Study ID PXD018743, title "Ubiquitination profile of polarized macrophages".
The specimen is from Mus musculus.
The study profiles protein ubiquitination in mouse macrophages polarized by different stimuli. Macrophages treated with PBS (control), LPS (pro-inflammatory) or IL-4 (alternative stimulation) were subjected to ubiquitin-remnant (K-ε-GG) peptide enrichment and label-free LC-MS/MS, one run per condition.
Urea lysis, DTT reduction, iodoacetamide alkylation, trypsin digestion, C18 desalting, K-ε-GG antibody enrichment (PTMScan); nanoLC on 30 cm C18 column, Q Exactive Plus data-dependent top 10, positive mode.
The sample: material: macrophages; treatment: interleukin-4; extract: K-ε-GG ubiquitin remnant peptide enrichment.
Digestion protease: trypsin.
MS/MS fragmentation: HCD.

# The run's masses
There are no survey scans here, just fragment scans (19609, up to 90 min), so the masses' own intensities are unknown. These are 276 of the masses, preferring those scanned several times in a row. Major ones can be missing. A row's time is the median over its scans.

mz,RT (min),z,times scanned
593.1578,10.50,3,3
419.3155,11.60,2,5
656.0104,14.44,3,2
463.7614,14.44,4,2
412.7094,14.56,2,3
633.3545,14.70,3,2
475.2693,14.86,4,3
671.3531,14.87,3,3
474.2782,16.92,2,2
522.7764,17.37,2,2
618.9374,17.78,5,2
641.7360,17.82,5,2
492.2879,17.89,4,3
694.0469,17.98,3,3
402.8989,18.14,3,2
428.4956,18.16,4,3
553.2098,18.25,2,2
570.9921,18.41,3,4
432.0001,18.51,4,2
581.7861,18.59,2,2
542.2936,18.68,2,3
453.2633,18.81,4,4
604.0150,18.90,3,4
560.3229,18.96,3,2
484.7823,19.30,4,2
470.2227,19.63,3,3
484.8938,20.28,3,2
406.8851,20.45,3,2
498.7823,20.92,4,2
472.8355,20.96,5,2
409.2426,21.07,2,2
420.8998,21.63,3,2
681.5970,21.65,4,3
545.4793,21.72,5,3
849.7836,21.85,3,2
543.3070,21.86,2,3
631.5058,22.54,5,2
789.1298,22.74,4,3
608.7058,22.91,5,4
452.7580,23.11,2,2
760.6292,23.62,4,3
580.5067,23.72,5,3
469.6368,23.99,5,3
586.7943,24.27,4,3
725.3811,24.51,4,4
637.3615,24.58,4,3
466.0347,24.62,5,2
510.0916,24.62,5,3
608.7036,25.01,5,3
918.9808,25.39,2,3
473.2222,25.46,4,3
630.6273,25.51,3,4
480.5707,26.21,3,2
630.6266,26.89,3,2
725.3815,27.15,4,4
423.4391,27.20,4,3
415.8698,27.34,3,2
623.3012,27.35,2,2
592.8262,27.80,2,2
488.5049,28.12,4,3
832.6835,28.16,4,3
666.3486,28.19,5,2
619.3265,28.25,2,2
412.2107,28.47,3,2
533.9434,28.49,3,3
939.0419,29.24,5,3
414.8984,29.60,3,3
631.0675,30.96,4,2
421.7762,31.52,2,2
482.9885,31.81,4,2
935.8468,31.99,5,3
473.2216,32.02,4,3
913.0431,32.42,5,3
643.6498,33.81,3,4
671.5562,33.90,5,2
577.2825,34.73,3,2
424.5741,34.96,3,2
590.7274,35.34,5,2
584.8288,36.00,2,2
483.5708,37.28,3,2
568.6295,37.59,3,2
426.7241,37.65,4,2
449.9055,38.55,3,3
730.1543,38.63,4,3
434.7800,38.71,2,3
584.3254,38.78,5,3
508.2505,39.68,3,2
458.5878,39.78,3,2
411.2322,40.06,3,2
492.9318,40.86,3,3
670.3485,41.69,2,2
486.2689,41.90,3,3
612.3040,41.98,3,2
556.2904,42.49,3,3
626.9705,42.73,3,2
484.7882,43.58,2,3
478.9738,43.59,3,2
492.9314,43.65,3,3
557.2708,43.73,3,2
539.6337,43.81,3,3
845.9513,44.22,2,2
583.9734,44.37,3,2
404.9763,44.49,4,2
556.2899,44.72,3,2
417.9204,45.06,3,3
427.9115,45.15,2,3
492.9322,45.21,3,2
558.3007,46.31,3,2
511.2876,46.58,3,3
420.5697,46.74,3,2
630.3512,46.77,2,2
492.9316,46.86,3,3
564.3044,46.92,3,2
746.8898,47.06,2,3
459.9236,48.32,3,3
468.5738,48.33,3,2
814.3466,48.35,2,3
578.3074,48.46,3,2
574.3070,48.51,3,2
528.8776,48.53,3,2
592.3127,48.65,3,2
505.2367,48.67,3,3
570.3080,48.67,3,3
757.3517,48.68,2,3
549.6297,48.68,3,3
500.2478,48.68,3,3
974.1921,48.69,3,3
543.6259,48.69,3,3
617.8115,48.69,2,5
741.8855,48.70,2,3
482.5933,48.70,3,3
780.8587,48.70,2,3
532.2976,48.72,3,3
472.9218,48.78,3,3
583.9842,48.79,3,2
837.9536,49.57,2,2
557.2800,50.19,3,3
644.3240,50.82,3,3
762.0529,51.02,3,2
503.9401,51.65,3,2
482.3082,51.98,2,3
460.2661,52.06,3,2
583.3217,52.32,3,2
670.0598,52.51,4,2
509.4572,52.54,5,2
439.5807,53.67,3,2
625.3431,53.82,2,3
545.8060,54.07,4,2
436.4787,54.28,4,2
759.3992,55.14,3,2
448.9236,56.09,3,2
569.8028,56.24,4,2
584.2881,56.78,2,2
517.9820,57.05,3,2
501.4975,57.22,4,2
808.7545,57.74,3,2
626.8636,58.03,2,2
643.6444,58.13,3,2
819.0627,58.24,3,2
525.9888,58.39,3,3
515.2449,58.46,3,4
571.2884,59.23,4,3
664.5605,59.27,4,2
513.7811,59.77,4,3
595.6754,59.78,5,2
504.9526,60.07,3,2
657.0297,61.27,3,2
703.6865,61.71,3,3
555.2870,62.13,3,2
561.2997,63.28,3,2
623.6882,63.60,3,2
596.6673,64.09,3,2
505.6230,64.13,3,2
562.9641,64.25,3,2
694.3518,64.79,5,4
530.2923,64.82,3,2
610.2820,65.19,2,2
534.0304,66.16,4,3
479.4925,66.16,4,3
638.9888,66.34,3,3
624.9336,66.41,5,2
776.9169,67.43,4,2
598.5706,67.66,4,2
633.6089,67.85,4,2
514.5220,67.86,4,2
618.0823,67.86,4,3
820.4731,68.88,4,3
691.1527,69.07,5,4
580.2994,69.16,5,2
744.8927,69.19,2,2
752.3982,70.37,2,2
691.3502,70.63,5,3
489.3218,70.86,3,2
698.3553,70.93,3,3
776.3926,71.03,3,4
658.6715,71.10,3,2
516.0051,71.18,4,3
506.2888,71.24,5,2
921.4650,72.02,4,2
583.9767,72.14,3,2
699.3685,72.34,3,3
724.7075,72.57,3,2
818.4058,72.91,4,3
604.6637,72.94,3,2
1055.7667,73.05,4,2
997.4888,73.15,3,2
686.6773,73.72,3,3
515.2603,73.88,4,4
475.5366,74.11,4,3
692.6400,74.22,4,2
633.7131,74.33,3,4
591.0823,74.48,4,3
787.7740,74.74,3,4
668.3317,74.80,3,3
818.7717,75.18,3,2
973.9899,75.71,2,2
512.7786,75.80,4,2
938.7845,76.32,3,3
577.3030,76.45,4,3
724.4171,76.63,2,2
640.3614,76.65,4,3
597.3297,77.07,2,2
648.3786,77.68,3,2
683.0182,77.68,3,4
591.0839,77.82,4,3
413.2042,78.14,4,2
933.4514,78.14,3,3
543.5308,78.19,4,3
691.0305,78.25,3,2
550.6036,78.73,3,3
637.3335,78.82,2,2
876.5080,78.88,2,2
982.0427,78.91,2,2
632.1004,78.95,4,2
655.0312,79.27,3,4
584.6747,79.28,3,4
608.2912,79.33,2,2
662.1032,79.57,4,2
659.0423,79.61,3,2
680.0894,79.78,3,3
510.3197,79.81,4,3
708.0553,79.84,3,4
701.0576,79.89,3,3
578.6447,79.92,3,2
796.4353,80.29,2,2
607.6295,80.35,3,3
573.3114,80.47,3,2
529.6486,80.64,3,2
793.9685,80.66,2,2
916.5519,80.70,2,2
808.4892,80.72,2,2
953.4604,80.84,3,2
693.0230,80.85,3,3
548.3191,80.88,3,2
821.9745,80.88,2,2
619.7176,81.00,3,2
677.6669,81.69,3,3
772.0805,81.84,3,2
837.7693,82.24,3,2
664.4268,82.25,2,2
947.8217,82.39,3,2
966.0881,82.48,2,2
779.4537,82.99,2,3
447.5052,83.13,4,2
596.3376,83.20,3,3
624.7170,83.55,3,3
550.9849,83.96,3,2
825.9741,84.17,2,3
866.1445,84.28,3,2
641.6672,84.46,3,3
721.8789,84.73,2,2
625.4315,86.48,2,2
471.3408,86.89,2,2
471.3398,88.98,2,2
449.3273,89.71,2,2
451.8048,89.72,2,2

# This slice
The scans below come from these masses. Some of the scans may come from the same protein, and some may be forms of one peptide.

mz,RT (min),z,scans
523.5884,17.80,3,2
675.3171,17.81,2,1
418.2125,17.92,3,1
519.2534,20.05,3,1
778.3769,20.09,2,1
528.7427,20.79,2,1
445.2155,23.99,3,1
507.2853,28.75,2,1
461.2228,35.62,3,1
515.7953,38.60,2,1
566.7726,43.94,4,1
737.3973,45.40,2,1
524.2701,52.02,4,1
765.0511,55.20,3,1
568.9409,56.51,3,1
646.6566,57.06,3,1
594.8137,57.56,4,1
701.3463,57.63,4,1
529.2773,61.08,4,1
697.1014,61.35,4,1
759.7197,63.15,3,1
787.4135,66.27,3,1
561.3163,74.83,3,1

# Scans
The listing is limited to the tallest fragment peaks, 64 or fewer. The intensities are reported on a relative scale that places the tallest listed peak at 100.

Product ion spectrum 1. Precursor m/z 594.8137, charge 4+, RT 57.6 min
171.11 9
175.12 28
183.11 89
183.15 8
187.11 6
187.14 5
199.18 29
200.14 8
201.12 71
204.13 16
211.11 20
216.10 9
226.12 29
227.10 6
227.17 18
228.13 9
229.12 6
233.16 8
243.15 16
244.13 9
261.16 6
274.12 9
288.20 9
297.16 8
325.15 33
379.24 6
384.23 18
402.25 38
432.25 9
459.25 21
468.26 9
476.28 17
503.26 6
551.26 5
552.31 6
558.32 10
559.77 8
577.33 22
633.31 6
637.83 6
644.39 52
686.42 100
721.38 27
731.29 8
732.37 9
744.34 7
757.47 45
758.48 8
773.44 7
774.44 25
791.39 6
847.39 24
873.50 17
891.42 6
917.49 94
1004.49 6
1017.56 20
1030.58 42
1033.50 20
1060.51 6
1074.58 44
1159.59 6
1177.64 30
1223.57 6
Potential peptides:
#1 EVNLRPQM(ox)SQFLC(cam)LK(gg)NIR (confidence 99%)
Protein: Proto-oncogene vav (Vav1, P27870)
What each peak is:
175.12 y1+
200.14 internal-NL-CO
201.12 a2+
211.11 b2-H2O+
216.10 internal-SQ
226.12 internal-PQ
228.13 internal-NL
229.12 b2+
233.16 internal-FL-CO
261.16 internal-FL
274.12 internal-LC(cam)
288.20 y2+
325.15 b3-H2O+
379.24 y5++
384.23 y3-H2O+
402.25 y3+
459.25 y6++
644.39 y4+
757.47 y5+
917.49 y6+
1030.58 y7+
1177.64 y8+

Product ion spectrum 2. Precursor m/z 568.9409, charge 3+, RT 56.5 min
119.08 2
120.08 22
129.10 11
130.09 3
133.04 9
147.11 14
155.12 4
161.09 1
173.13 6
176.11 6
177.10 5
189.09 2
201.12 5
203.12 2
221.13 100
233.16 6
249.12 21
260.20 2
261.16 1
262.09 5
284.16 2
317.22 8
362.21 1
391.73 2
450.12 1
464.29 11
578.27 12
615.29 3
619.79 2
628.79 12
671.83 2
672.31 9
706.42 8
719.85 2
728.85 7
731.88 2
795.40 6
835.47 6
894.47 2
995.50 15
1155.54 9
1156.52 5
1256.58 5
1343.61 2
Potential peptides:
#1 TFLSTC(cam)C(cam)EK(gg)FGLK (confidence 99%)
Protein: Proto-oncogene vav (Vav1, P27870)
What each peak is:
120.08 imm F
129.10 y1-H2O+
130.09 y1-NH3+
133.04 imm C(cam)
147.11 y1+
161.09 internal-ST-CO
173.13 internal-LS-CO
189.09 internal-ST
201.12 internal-LS
221.13 a2+
233.16 internal-FL-CO
249.12 b2+
260.20 y2+
261.16 internal-FL
262.09 internal-TC(cam)
317.22 y3+
362.21 b3+
464.29 y4+
578.27 y8++
619.79 y9-H2O++
628.79 y9++
672.31 y10++
706.42 y5+
719.85 y11-H2O++
728.85 y11++
835.47 y6+
995.50 y7+
1155.54 y8+
1256.58 y9+
1343.61 y10+

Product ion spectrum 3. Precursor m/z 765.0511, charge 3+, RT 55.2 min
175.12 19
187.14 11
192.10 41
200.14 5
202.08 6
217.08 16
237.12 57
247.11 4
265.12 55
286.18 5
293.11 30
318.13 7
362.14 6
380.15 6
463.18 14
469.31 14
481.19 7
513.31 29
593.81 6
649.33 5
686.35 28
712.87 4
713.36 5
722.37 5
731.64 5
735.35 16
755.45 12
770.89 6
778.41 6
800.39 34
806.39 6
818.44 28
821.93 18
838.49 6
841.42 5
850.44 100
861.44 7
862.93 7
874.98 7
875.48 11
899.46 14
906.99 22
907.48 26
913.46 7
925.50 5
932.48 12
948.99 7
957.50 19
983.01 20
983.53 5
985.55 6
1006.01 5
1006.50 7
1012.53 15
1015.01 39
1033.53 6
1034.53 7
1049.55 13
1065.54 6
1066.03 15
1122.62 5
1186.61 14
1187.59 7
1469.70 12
Potential peptides:
#1 YTDTLGSIQQHFM(ox)K(gg)PLQR (confidence 99%)
Protein: Proto-oncogene vav (Vav1, P27870)
What each peak is:
175.12 y1+
217.08 internal-TD
237.12 a2+
247.11 b2-H2O+
265.12 b2+
318.13 internal-TDT
362.14 b3-H2O+
380.15 b3+
463.18 b4-H2O+
481.19 b4+
513.31 y4+
593.81 y8++
649.33 y9-NH3++
713.36 y10-NH3++
755.45 y5+
778.41 y11++
818.44 y13-CH4SO++
821.93 y12++
838.49 y6-CH4SO+
850.44 y13++
925.50 y15-CH4SO++
948.99 y15-NH3++
957.50 y15++
983.01 y16-CH4SO++
985.55 y7-CH4SO+
1006.01 y16-H2O++
1006.50 y16-NH3++
1015.01 y16++
1049.55 y7+
1065.54 y17++
1186.61 y8+

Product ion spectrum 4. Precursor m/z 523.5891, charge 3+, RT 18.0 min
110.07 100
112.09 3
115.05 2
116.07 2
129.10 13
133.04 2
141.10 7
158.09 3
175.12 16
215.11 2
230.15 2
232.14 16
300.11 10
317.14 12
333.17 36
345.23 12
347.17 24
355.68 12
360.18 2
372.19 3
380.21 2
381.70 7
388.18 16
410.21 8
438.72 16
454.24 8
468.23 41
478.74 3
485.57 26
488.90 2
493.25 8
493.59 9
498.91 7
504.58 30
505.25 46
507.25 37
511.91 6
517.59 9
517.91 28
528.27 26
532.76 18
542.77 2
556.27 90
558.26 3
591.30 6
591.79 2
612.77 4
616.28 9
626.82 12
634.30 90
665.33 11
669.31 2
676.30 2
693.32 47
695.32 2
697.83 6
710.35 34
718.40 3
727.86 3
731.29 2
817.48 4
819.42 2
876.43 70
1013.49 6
Potential peptides:
#1 C(cam)RAPAHK(gg)EC(cam)LGR (confidence 99%)
Protein: Proto-oncogene vav (Vav1, P27870)
What each peak is:
110.07 imm H
112.09 imm R-NH3
133.04 a1+
158.09 y1-NH3+
175.12 y1+
215.11 y2-NH3+
232.14 y2+
300.11 b2-NH3+
317.14 b2+
345.23 y3+
347.17 b6++
360.18 a3+
372.19 internal-K(gg)E
380.21 internal-HK(gg)
388.18 b3+
438.72 y6++
468.23 b7++
505.25 y4+
507.25 y7++
517.59 p-H2O+++
517.91 p-NH3+++
528.27 a5+
532.76 b8++
542.77 y8++
556.27 b5+
591.30 y9++
612.77 b9++
616.28 y5-H2O+
626.82 y10++
634.30 y5+
665.33 a6+
669.31 b10++
676.30 b6-NH3+
693.32 b6+
697.83 b11++
876.43 y6+
1013.49 y7+

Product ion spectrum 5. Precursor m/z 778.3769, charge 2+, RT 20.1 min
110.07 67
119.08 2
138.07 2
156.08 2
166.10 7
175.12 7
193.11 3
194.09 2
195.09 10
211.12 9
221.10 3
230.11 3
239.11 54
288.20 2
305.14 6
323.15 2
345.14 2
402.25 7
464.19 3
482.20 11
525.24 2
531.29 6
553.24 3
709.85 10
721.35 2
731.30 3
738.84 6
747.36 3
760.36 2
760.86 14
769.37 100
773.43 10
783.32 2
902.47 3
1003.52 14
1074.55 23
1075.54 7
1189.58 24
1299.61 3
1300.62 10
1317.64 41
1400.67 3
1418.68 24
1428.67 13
Potential peptides:
#1 HTQDATEK(gg)ENLR (confidence 99%)
Protein: Proto-oncogene vav (Vav1, P27870)
What each peak is:
110.07 imm H
175.12 y1+
211.12 a2+
221.10 b2-H2O+
230.11 internal-TQ
239.11 b2+
288.20 y2+
345.14 internal-TQD
402.25 y3+
464.19 b4-H2O+
482.20 b4+
525.24 a5+
531.29 y4+
553.24 b5+
709.85 y11++
769.37 p-H2O++
773.43 y5+
783.32 b7+
902.47 y6+
1003.52 y7+
1074.55 y8+
1189.58 y9+
1299.61 y10-H2O+
1300.62 y10-NH3+
1317.64 y10+
1400.67 y11-H2O+
1418.68 y11+

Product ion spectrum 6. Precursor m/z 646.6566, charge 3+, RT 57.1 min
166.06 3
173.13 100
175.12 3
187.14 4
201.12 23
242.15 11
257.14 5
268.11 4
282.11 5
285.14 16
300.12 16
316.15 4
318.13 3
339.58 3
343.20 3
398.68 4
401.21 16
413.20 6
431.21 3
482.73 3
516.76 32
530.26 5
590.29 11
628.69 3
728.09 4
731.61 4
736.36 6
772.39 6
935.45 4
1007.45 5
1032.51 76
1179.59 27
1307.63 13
Potential peptides:
#1 SLDTTLQFPYK(gg)EPER (confidence 99%)
Protein: Proto-oncogene vav (Vav1, P27870)
What each peak is:
173.13 a2+
175.12 y1+
201.12 b2+
242.15 internal-LQ
300.12 internal-DTT-H2O
316.15 b3+
318.13 internal-DTT
343.20 internal-TLQ
401.21 y3+
431.21 internal-LDTT
516.76 y7++
530.26 y4+
590.29 y8++
772.39 y5+
935.45 y6+
1032.51 y7+
1179.59 y8+
1307.63 y9+

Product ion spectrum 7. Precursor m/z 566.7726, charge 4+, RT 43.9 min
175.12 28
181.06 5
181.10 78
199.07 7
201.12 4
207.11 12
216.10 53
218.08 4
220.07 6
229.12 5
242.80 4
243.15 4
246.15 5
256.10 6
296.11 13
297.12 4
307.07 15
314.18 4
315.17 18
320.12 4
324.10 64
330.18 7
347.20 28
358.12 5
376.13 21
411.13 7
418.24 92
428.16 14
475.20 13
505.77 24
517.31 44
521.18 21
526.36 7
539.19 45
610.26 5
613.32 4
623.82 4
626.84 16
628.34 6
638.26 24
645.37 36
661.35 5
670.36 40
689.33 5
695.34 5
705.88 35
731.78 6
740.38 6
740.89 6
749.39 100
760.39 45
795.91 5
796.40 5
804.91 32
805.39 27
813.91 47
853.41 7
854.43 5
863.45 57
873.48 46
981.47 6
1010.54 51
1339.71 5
Potential peptides:
#1 YC(cam)SQVESASK(gg)HLDQVATAR (confidence 99%)
Protein: Proto-oncogene vav (Vav1, P27870)
What each peak is:
175.12 y1+
201.12 internal-VE-CO
216.10 internal-SQ
229.12 internal-VE
246.15 y2+
296.11 a2+
314.18 y6-H2O++
315.17 internal-SQV
324.10 b2+
330.18 y3-NH3+
347.20 y3+
358.12 internal-C(cam)SQ-H2O
376.13 internal-C(cam)SQ
411.13 b3+
418.24 y4+
475.20 internal-C(cam)SQV
505.77 y9++
517.31 y5+
521.18 b4-H2O+
539.19 b4+
610.26 a5+
626.84 y10++
628.34 y6-NH3+
638.26 b5+
645.37 y6+
661.35 y11-H2O++
670.36 y11++
705.88 y12++
740.38 y13-H2O++
740.89 y13-H2O++ isotope
749.39 y13++
760.39 y7+
804.91 y14-H2O++
805.39 y14-NH3++
813.91 y14++
854.43 y15-H2O++
863.45 y15++
873.48 y8+
1010.54 y9+
1339.71 y11+

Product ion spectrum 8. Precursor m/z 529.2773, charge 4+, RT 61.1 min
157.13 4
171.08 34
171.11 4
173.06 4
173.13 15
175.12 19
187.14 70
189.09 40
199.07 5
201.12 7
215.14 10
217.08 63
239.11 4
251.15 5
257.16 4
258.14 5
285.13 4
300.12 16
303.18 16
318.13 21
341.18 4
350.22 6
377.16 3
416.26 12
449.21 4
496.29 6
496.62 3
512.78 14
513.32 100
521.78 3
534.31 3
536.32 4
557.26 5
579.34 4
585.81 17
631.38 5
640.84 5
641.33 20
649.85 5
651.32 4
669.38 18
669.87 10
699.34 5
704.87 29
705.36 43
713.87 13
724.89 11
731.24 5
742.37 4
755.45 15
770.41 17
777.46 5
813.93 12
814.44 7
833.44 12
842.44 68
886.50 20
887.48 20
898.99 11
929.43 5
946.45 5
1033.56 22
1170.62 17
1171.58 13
Compared with scan 3, the neutral mass is about 179.05 Da lighter. Recurring here: scan 3's y1+, y4+ and y5+.
Potential peptides:
#1 TDTLGSIQQHFMK(gg)PLQR (confidence 99%)
Protein: Proto-oncogene vav (Vav1, P27870)
What each peak is:
171.11 internal-LG
173.13 internal-SI-CO
175.12 y1+
187.14 internal-TL-CO
189.09 a2+
199.07 b2-H2O+
201.12 internal-SI
215.14 internal-TL
217.08 b2+
257.16 y4++
258.14 internal-LGS
285.13 internal-HF
300.12 b3-H2O+
303.18 y2+
318.13 b3+
416.26 y3+
496.29 y4-NH3+
513.32 y4+
557.26 b6-H2O+
585.81 y8++
641.33 y9-NH3++
649.85 y9++
705.36 y10-NH3++
713.87 y10++
755.45 y5+
770.41 y11++
813.93 y12++
833.44 y13-H2O++
842.44 y13++
886.50 y6+
898.99 y14++
1033.56 y7+
1170.62 y8+

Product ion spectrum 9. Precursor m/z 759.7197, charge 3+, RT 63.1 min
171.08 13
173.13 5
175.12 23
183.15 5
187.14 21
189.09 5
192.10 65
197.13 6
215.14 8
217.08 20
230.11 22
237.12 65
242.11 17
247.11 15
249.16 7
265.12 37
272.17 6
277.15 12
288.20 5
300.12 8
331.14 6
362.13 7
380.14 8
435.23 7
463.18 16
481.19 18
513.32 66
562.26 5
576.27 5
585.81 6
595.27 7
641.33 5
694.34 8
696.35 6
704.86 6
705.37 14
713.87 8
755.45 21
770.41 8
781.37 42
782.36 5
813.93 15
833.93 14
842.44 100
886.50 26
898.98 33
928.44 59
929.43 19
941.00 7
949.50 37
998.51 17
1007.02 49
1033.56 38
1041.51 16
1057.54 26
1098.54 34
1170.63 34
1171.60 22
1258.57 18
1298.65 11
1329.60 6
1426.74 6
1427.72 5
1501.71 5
Relative to scan 3, this peptide measures about 15.99 Da lighter. Shared peaks include scan 3's b2+, b3+, b4+, y1+, y4+ and y5+. Shifted by that mass, divided by the ion's charge: that scan's y7+ to 1033.56, y8+ to 1170.63, y8++ to 585.81, y11++ to 770.41, y12++ to 813.93.
Potential peptides:
#1 YTDTLGSIQQHFMK(gg)PLQR (confidence 99%)
Protein: Proto-oncogene vav (Vav1, P27870)
What each peak is:
175.12 y1+
187.14 internal-TL-CO
189.09 internal-TD-CO
197.13 internal-TL-H2O
215.14 internal-TL
217.08 internal-TD
237.12 a2+
247.11 b2-H2O+
265.12 b2+
362.13 b3-H2O+
380.14 b3+
435.23 y6-NH3++
463.18 b4-H2O+
481.19 b4+
513.32 y4+
576.27 b5-H2O+
585.81 y8++
641.33 y9-NH3++
705.37 y10-NH3++
713.87 y10++
755.45 y5+
770.41 y11++
813.93 y12++
833.93 y13-NH3++
842.44 y13++
886.50 y6+
898.98 y14++
941.00 y15-NH3++
949.50 y15++
998.51 y16-NH3++
1007.02 y16++
1033.56 y7+
1057.54 y17++
1170.63 y8+
1426.74 y10+

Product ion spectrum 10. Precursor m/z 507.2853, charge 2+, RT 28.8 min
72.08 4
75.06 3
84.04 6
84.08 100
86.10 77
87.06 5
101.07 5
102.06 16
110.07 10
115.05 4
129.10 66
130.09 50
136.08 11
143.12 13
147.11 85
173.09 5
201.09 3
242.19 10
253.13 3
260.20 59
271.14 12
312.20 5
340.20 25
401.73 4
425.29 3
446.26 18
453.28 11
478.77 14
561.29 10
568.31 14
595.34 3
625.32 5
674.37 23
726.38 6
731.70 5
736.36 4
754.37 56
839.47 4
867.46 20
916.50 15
Potential peptides:
#1 PK(gg)IDGELK (confidence 99%)
Protein: Proto-oncogene vav (Vav1, P27870) (or a close relative)
What each peak is:
84.04 imm E-H2O
84.08 imm K-NH3
86.10 imm L/I
102.06 imm E
129.10 y1-H2O+
130.09 y1-NH3+
147.11 y1+
242.19 y2-H2O+
260.20 y2+
312.20 a2+
340.20 b2+
425.29 a3+
446.26 y4+
453.28 b3+
561.29 y5+
568.31 b4+
625.32 b5+
674.37 y6+
726.38 a6+
736.36 b6-H2O+
754.37 b6+
839.47 a7+
867.46 b7+
916.50 y7+

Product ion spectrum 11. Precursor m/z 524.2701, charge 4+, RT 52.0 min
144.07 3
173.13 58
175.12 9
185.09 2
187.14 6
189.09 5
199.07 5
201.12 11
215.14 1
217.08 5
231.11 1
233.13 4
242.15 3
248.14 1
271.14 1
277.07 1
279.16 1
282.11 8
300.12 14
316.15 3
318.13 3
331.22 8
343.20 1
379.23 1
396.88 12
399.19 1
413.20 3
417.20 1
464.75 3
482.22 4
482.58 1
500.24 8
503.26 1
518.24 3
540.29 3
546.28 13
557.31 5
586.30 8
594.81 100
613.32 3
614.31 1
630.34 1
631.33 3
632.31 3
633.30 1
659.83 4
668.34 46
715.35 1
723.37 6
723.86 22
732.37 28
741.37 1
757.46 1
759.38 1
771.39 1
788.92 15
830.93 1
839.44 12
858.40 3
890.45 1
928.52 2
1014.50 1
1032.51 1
Relative to scan 6, this peptide measures about 156.10 Da heavier. Recurring here: that scan's b2+, b3+ and y1+. Shifted by that mass, divided by the ion's charge: that scan's y3+ to 557.31 (y4+ here), y7++ to 594.81 (y8++ here), y8++ to 668.34 (y9++ here).
Potential peptides:
#1 SLDTTLQFPYK(gg)EPERR (confidence 99%)
Protein: Proto-oncogene vav (Vav1, P27870)
What each peak is:
173.13 a2+
175.12 y1+
187.14 internal-TL-CO
189.09 internal-DT-CO
199.07 internal-DT-H2O
201.12 b2+
215.14 internal-TL
217.08 internal-DT
242.15 internal-LQ
279.16 y4++
300.12 internal-DTT-H2O
316.15 b3+
318.13 internal-DTT
331.22 y2+
343.20 internal-TLQ
396.88 y8+++
399.19 b4-H2O+
417.20 b4+
464.75 y6++
500.24 b5-H2O+
503.26 internal-PYK(gg)
518.24 b5+
540.29 y4-NH3+
546.28 y7++
557.31 y4+
586.30 y8-NH3++
594.81 y8++
613.32 b6-H2O+
631.33 b6+
632.31 internal-PYK(gg)E
659.83 y9-NH3++
668.34 y9++
723.37 y10-H2O++
723.86 y10-NH3++
732.37 y10++
741.37 b7-H2O+
759.38 b7+
788.92 y11++
830.93 y12-NH3++
839.44 y12++
858.40 internal-PYK(gg)EPE

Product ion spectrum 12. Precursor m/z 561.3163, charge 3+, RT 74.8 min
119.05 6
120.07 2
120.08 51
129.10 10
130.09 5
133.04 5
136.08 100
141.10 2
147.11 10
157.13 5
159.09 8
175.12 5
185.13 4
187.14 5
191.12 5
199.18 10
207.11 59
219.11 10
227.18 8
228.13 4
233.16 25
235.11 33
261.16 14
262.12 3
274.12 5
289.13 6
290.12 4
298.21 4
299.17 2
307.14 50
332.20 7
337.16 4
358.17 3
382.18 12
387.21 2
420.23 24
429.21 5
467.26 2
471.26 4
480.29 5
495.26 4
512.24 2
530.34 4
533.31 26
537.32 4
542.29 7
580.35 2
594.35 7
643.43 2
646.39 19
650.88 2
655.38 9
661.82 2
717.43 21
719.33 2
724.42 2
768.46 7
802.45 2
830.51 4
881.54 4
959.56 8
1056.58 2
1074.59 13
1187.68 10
Potential peptides:
#1 YAFLLDK(gg)ALLIC(cam)K (confidence 99%)
Protein: Proto-oncogene vav (Vav1, P27870)
What each peak is:
120.08 imm F
129.10 y1-H2O+
130.09 y1-NH3+
133.04 imm C(cam)
136.08 imm Y
147.11 y1+
157.13 internal-AL-CO
185.13 internal-AL
191.12 internal-AF-CO
199.18 internal-LL-CO
207.11 a2+
219.11 internal-AF
227.18 internal-LL
233.16 internal-FL-CO
235.11 b2+
261.16 internal-FL
274.12 internal-IC(cam)
289.13 y2-H2O+
290.12 y2-NH3+
298.21 internal-ALL
307.14 y2+
332.20 internal-AFL
358.17 internal-DK(gg)
382.18 b3+
387.21 internal-LIC(cam)
420.23 y3+
429.21 internal-DK(gg)A
467.26 a4+
471.26 internal-LDK(gg)
480.29 y7++
495.26 b4+
533.31 y4+
542.29 internal-LDK(gg)A
594.35 y9++
646.39 y5+
650.88 y10++
717.43 y6+
724.42 y11++
959.56 y7+
1056.58 y8-H2O+
1074.59 y8+
1187.68 y9+

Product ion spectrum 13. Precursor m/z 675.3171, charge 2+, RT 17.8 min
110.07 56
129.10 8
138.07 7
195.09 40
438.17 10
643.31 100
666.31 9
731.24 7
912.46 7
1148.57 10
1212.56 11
Potential peptides:
#1 HGQDFAGTM(ox)K(gg)K (confidence 90%)
Protein: Proto-oncogene vav (Vav1, P27870)
What each peak is:
110.07 imm H
129.10 y1-H2O+
195.09 b2+
438.17 b4+
643.31 p-CH4SO++
666.31 p-H2O++
912.46 y7+
1148.57 y10-CH4SO+
1212.56 y10+

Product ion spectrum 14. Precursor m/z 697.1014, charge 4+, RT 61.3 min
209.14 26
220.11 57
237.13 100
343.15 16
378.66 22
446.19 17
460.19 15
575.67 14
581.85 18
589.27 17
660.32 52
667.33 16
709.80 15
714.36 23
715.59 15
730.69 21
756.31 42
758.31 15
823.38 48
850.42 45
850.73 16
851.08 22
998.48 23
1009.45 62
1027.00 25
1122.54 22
Potential peptides:
#1 VHPYVHGPPQDLSVHLWYAGPMER (confidence 90%)
Protein: Proto-oncogene vav (Vav1, P27870)
What each peak is:
209.14 a2+
237.13 b2+
589.27 y5+
660.32 y6+
714.36 b13++
730.69 y19+++
823.38 y7+
850.42 y22+++
998.48 y17++
1009.45 y8+
1027.00 y18++
1122.54 y9+

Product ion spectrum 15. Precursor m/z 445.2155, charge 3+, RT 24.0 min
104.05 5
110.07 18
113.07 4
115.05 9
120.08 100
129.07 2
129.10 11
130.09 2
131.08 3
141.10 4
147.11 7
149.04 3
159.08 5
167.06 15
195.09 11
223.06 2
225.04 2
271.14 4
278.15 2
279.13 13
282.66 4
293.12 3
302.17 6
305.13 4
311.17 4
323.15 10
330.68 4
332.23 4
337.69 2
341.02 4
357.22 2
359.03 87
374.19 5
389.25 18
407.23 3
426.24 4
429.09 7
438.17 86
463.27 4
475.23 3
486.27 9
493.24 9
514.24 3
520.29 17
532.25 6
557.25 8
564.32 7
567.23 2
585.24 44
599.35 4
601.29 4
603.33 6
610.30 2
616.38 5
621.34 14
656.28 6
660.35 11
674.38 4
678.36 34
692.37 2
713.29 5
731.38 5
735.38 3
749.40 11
Potential peptides:
#1 HGQDFAGTMK(gg)K (confidence 99%)
Protein: Proto-oncogene vav (Vav1, P27870)
What each peak is:
104.05 imm M
110.07 imm H
120.08 imm F
129.07 internal-AG
129.10 y1-H2O+
130.09 y1-NH3+
131.08 internal-GT-CO
147.11 y1+
159.08 internal-GT
195.09 b2+
293.12 b5++
302.17 y4-H2O++
305.13 b3-H2O+
311.17 y4++
323.15 b3+
330.68 y5-H2O++
374.19 internal-MK(gg)
389.25 y2+
438.17 b4+
475.23 internal-TMK(gg)
520.29 y3+
532.25 internal-GTMK(gg)
557.25 a5+
567.23 b5-H2O+
585.24 b5+
603.33 y4-H2O+
621.34 y4+
656.28 b6+
660.35 y5-H2O+
678.36 y5+
713.29 b7+
731.38 y6-H2O+
749.40 y6+

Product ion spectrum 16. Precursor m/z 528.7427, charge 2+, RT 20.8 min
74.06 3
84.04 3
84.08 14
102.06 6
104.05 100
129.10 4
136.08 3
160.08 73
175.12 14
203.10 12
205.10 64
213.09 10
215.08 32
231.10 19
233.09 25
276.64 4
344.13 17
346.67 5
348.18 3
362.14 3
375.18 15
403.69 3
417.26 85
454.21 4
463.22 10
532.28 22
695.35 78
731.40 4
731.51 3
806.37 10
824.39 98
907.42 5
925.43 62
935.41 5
Potential peptides:
#1 MTEYDK(gg)R (confidence 99%)
Protein: Proto-oncogene vav (Vav1, P27870)
What each peak is:
74.06 imm T
84.04 imm E-H2O
102.06 imm E
104.05 imm M
136.08 imm Y
175.12 y1+
203.10 internal-TE-CO
205.10 a2+
213.09 internal-TE-H2O
215.08 b2-H2O+
231.10 internal-TE
233.09 b2+
344.13 b3-H2O+
348.18 y4++
362.14 b3+
403.69 y5-H2O++
417.26 y2+
454.21 y6-H2O++
463.22 y6++
532.28 y3+
695.35 y4+
806.37 y5-H2O+
824.39 y5+
907.42 y6-H2O+
925.43 y6+

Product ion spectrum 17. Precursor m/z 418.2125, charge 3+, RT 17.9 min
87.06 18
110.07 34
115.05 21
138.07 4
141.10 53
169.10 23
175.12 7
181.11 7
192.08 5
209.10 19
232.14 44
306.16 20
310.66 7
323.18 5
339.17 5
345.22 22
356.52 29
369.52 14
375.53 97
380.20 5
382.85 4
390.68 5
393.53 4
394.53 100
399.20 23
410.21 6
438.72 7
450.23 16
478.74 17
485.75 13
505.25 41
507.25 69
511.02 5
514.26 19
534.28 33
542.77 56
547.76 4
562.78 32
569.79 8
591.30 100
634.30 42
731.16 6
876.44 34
Against scan 4, the neutral mass is about 316.13 Da lighter. Shared peaks include scan 4's y3+, y4+, y5+, y6+, y6++, y7++, y8++ and y9++.
Potential peptides:
#1 APAHK(gg)EC(cam)LGR (confidence 99%)
Protein: Proto-oncogene vav (Vav1, P27870)
What each peak is:
110.07 imm H
141.10 a2+
169.10 b2+
175.12 y1+
181.11 internal-AH-CO
209.10 internal-AH
232.14 y2+
306.16 internal-PAH
345.22 y3+
394.53 y9+++
438.72 y6++
505.25 y4+
507.25 y7++
542.77 y8++
591.30 y9++
634.30 y5+
876.44 y6+

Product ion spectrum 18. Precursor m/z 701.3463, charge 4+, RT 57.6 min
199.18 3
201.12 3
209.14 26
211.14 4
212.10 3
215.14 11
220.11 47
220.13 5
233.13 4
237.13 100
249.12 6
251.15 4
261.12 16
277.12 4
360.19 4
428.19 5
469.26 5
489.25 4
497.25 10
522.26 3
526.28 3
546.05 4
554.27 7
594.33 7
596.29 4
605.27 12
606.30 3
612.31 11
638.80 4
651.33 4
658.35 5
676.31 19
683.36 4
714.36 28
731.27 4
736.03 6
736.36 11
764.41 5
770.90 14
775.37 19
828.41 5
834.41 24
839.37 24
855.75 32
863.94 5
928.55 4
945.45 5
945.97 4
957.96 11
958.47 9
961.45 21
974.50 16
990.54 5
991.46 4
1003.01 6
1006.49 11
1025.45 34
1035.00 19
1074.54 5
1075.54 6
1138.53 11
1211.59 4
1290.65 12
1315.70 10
Potential peptides:
#1 VHPYVHGPPQDLSVHLWYAGPM(ox)ER isolated at M+1 (confidence 98%)
Protein: Proto-oncogene vav (Vav1, P27870)
What each peak is:
201.12 internal-LS
209.14 a2+
233.13 internal-PY-CO
237.13 b2+
251.15 internal-HL
261.12 internal-PY
360.19 internal-PYV
469.26 a4+
497.25 b4+
554.27 internal-PYVHG
605.27 y5+
612.31 y6-CH4SO+
651.33 internal-PYVHGP
676.31 y6+
714.36 b13++
736.03 y19+++
736.36 y19+++ isotope
775.37 y7-CH4SO+
839.37 y7+
855.75 y22+++
957.96 y16++
961.45 y8-CH4SO+
1006.49 y17++
1025.45 y8+
1035.00 y18++
1138.53 y9+
1211.59 y10-CH4SO+

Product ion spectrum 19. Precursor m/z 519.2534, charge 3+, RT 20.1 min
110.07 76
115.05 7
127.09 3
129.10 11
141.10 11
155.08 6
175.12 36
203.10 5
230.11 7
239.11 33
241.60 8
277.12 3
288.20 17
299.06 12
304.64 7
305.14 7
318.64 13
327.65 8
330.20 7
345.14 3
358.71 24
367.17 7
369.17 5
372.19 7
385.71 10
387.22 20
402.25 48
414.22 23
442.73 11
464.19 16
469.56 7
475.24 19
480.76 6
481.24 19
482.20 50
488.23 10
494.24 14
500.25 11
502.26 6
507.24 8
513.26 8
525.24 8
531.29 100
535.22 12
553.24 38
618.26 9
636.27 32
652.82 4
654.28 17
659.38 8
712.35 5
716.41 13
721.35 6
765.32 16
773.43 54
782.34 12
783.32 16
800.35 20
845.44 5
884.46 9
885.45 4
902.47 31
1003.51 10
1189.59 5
Same neutral mass as scan 5, at another charge and at about the same time. The peaks in common include that scan's b7+, y1+, y2+, y3+, y4+, y5+, y6+ and y7+.
Potential peptides:
#1 HTQDATEK(gg)ENLR (confidence 99%)
Protein: Proto-oncogene vav (Vav1, P27870)
What each peak is:
110.07 imm H
175.12 y1+
230.11 internal-TQ
239.11 b2+
241.60 b4++
277.12 b5++
288.20 y2+
318.64 b6-H2O++
327.65 b6++
345.14 internal-TQD
367.17 b3+
372.19 internal-EK(gg)
387.22 y5++
402.25 y3+
442.73 y6-H2O++
464.19 b4-H2O+
482.20 b4+
502.26 y7++
525.24 a5+
531.29 y4+
535.22 b5-H2O+
553.24 b5+
636.27 b6-H2O+
654.28 b6+
765.32 b7-H2O+
773.43 y5+
783.32 b7+
884.46 y6-H2O+
885.45 y6-NH3+
902.47 y6+
1003.51 y7+

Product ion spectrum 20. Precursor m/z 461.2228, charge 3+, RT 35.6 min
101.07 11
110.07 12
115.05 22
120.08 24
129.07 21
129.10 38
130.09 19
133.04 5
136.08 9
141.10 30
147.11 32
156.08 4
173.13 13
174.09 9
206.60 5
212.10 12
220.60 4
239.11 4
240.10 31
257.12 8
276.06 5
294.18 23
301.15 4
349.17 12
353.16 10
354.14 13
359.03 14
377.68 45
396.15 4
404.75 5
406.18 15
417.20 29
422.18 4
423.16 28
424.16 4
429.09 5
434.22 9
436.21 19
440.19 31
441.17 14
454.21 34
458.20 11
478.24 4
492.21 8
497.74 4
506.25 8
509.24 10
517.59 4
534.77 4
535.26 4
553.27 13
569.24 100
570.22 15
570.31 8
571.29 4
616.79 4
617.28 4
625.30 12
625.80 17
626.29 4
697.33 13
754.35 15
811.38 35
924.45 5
Potential peptides:
#1 QQNSLK(gg)DC(cam)FK (confidence 99%)
Protein: Proto-oncogene vav (Vav1, P27870)
What each peak is:
101.07 a1+
120.08 imm F
129.10 y1-H2O+
130.09 y1-NH3+
133.04 imm C(cam)
147.11 y1+
239.11 b2-H2O+
240.10 b2-NH3+
257.12 b2+
276.06 internal-DC(cam)
294.18 y2+
353.16 b3-H2O+
354.14 b3-NH3+
406.18 y5++
440.19 b4-H2O+
441.17 b4-NH3+
454.21 y3+
458.20 b4+
497.74 y7-NH3++
506.25 y7++
553.27 b5-H2O+
569.24 y4+
571.29 b5+
811.38 y5+
924.45 y6+

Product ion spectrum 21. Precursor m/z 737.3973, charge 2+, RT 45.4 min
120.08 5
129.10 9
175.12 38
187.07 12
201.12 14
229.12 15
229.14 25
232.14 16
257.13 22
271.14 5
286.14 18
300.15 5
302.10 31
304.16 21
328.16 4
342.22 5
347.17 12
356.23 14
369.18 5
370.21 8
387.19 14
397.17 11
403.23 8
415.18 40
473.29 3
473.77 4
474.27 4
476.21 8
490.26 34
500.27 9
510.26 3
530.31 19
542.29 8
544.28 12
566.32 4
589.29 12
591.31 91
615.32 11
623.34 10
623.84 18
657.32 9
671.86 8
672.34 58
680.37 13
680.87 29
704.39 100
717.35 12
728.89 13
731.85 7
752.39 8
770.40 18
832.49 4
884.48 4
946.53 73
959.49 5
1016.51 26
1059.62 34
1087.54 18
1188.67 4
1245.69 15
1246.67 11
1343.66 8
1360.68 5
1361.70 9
Potential peptides:
#1 IDGELK(gg)ITSVER (confidence 99%)
Protein: Proto-oncogene vav (Vav1, P27870)
What each peak is:
175.12 y1+
187.07 internal-GE
201.12 a2+
229.12 b2+
286.14 b3+
300.15 internal-GEL
302.10 internal-DGE
304.16 y2+
356.23 internal-LK(gg)
387.19 a4+
397.17 b4-H2O+
403.23 y3+
415.18 b4+
473.77 y7++
474.27 y7++ isotope
490.26 y4+
510.26 b5-H2O+
530.31 y8++
542.29 internal-GELK(gg)
591.31 y5+
623.34 y10++
671.86 y11-H2O++
672.34 y11-NH3++
704.39 y6+
728.89 p-NH3++
752.39 b6-H2O+
770.40 b6+
946.53 y7+
1059.62 y8+
1188.67 y9+
1245.69 y10+

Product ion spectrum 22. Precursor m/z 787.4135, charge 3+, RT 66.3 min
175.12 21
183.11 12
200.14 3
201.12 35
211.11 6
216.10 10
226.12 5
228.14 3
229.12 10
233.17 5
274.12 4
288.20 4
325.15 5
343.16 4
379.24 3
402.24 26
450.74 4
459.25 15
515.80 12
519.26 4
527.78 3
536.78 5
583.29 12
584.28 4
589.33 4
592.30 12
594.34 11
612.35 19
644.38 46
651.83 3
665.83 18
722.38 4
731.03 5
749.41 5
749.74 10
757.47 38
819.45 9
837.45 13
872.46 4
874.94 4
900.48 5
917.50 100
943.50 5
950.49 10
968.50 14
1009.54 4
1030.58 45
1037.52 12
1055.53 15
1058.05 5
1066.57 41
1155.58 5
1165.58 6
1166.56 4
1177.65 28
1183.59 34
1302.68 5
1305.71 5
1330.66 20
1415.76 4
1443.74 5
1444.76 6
Relative to scan 1, this peptide measures about 16.01 Da lighter. The peaks in common include scan 1's y3+, y4+, y5+, y5++, y6+, y6++, y7+ and y8+.
Potential peptides:
#1 EVNLRPQMSQFLC(cam)LK(gg)NIR (confidence 99%)
Protein: Proto-oncogene vav (Vav1, P27870)
What each peak is:
175.12 y1+
200.14 internal-NL-CO
201.12 a2+
211.11 b2-H2O+
216.10 internal-SQ
226.12 internal-PQ
228.14 internal-NL
229.12 b2+
274.12 internal-LC(cam)
288.20 y2+
325.15 b3-H2O+
343.16 b3+
379.24 y5++
402.24 y3+
450.74 y6-NH3++
459.25 y6++
515.80 y7++
519.26 b9-H2O++
583.29 b10-H2O++
589.33 y8++
592.30 b10++
594.34 b5-H2O+
612.35 b5+
644.38 y4+
665.83 b11++
757.47 y5+
819.45 b7-H2O+
837.45 b7+
917.50 y6+
950.49 b8-H2O+
968.50 b8+
1009.54 y15++
1030.58 y7+
1037.52 b9-H2O+
1055.53 b9+
1058.05 y16-NH3++
1066.57 y16++
1165.58 b10-H2O+
1166.56 b10-NH3+
1177.65 y8+
1183.59 b10+
1305.71 y9+
1330.66 b11+
1443.74 b12+

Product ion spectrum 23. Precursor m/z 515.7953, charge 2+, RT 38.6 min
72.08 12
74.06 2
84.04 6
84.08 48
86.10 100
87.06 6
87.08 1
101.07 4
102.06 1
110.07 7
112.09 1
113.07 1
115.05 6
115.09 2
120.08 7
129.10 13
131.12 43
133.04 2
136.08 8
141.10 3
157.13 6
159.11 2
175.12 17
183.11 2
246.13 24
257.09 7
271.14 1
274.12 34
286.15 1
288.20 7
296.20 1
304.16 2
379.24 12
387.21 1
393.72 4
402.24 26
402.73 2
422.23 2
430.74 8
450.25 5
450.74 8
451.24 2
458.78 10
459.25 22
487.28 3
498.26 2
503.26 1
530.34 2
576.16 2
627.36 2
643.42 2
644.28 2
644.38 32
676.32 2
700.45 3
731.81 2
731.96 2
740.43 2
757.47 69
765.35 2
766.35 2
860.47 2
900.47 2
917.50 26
Relative to scan 22, the neutral mass is about 1329.64 Da lighter. Shared peaks include scan 22's y1+, y2+, y3+, y4+, y5+, y5++, y6+ and y6++.
Potential peptides:
#1 LC(cam)LK(gg)NIR (confidence 99%)
Protein: Proto-oncogene vav (Vav1, P27870) (or a close relative)
What each peak is:
86.10 imm L/I
87.06 imm N
112.09 imm R-NH3
133.04 imm C(cam)
175.12 y1+
246.13 a2+
274.12 b2+
288.20 y2+
379.24 y5++
387.21 b3+
402.24 y3+
459.25 y6++
627.36 y4-NH3+
644.38 y4+
740.43 y5-NH3+
757.47 y5+
900.47 y6-NH3+
917.50 y6+

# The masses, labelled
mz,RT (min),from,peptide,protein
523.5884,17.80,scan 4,C(cam)RAPAHK(gg)EC(cam)LGR,Vav1
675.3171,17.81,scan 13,HGQDFAGTM(ox)K(gg)K,Vav1
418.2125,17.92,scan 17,APAHK(gg)EC(cam)LGR,Vav1
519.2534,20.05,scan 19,HTQDATEK(gg)ENLR,Vav1
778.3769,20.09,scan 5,HTQDATEK(gg)ENLR,Vav1
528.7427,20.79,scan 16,MTEYDK(gg)R,Vav1
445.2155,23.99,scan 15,HGQDFAGTMK(gg)K,Vav1
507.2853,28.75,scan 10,PK(gg)IDGELK,Vav1 (or a close relative)
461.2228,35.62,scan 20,QQNSLK(gg)DC(cam)FK,Vav1
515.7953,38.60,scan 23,LC(cam)LK(gg)NIR,Vav1 (or a close relative)
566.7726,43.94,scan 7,YC(cam)SQVESASK(gg)HLDQVATAR,Vav1
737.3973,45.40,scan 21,IDGELK(gg)ITSVER,Vav1
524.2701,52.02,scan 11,SLDTTLQFPYK(gg)EPERR,Vav1
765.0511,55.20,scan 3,YTDTLGSIQQHFM(ox)K(gg)PLQR,Vav1
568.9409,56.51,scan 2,TFLSTC(cam)C(cam)EK(gg)FGLK,Vav1
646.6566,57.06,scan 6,SLDTTLQFPYK(gg)EPER,Vav1
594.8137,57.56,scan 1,EVNLRPQM(ox)SQFLC(cam)LK(gg)NIR,Vav1
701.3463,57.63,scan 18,VHPYVHGPPQDLSVHLWYAGPM(ox)ER isolated at M+1,Vav1
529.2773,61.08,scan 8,TDTLGSIQQHFMK(gg)PLQR,Vav1
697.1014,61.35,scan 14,VHPYVHGPPQDLSVHLWYAGPMER,Vav1
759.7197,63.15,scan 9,YTDTLGSIQQHFMK(gg)PLQR,Vav1
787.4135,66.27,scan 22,EVNLRPQMSQFLC(cam)LK(gg)NIR,Vav1
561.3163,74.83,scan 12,YAFLLDK(gg)ALLIC(cam)K,Vav1

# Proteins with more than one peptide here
- Scans 1, 2, 3, 4, 5, 6, 7, 8, 9, 10, 11, 12, 13, 14, 15, 16, 17, 18, 19, 20, 21, 22 and 23: 18 peptides of Proto-oncogene vav (Vav1, P27870). These scans cover residues 59-89, 189-195, 209-226, 283-301, 346-357, 403-416, 423-435, 549-560, 567-577, 655-678 and 746-771 of its 845 residues. 2 of the peptides could also come from a close relative.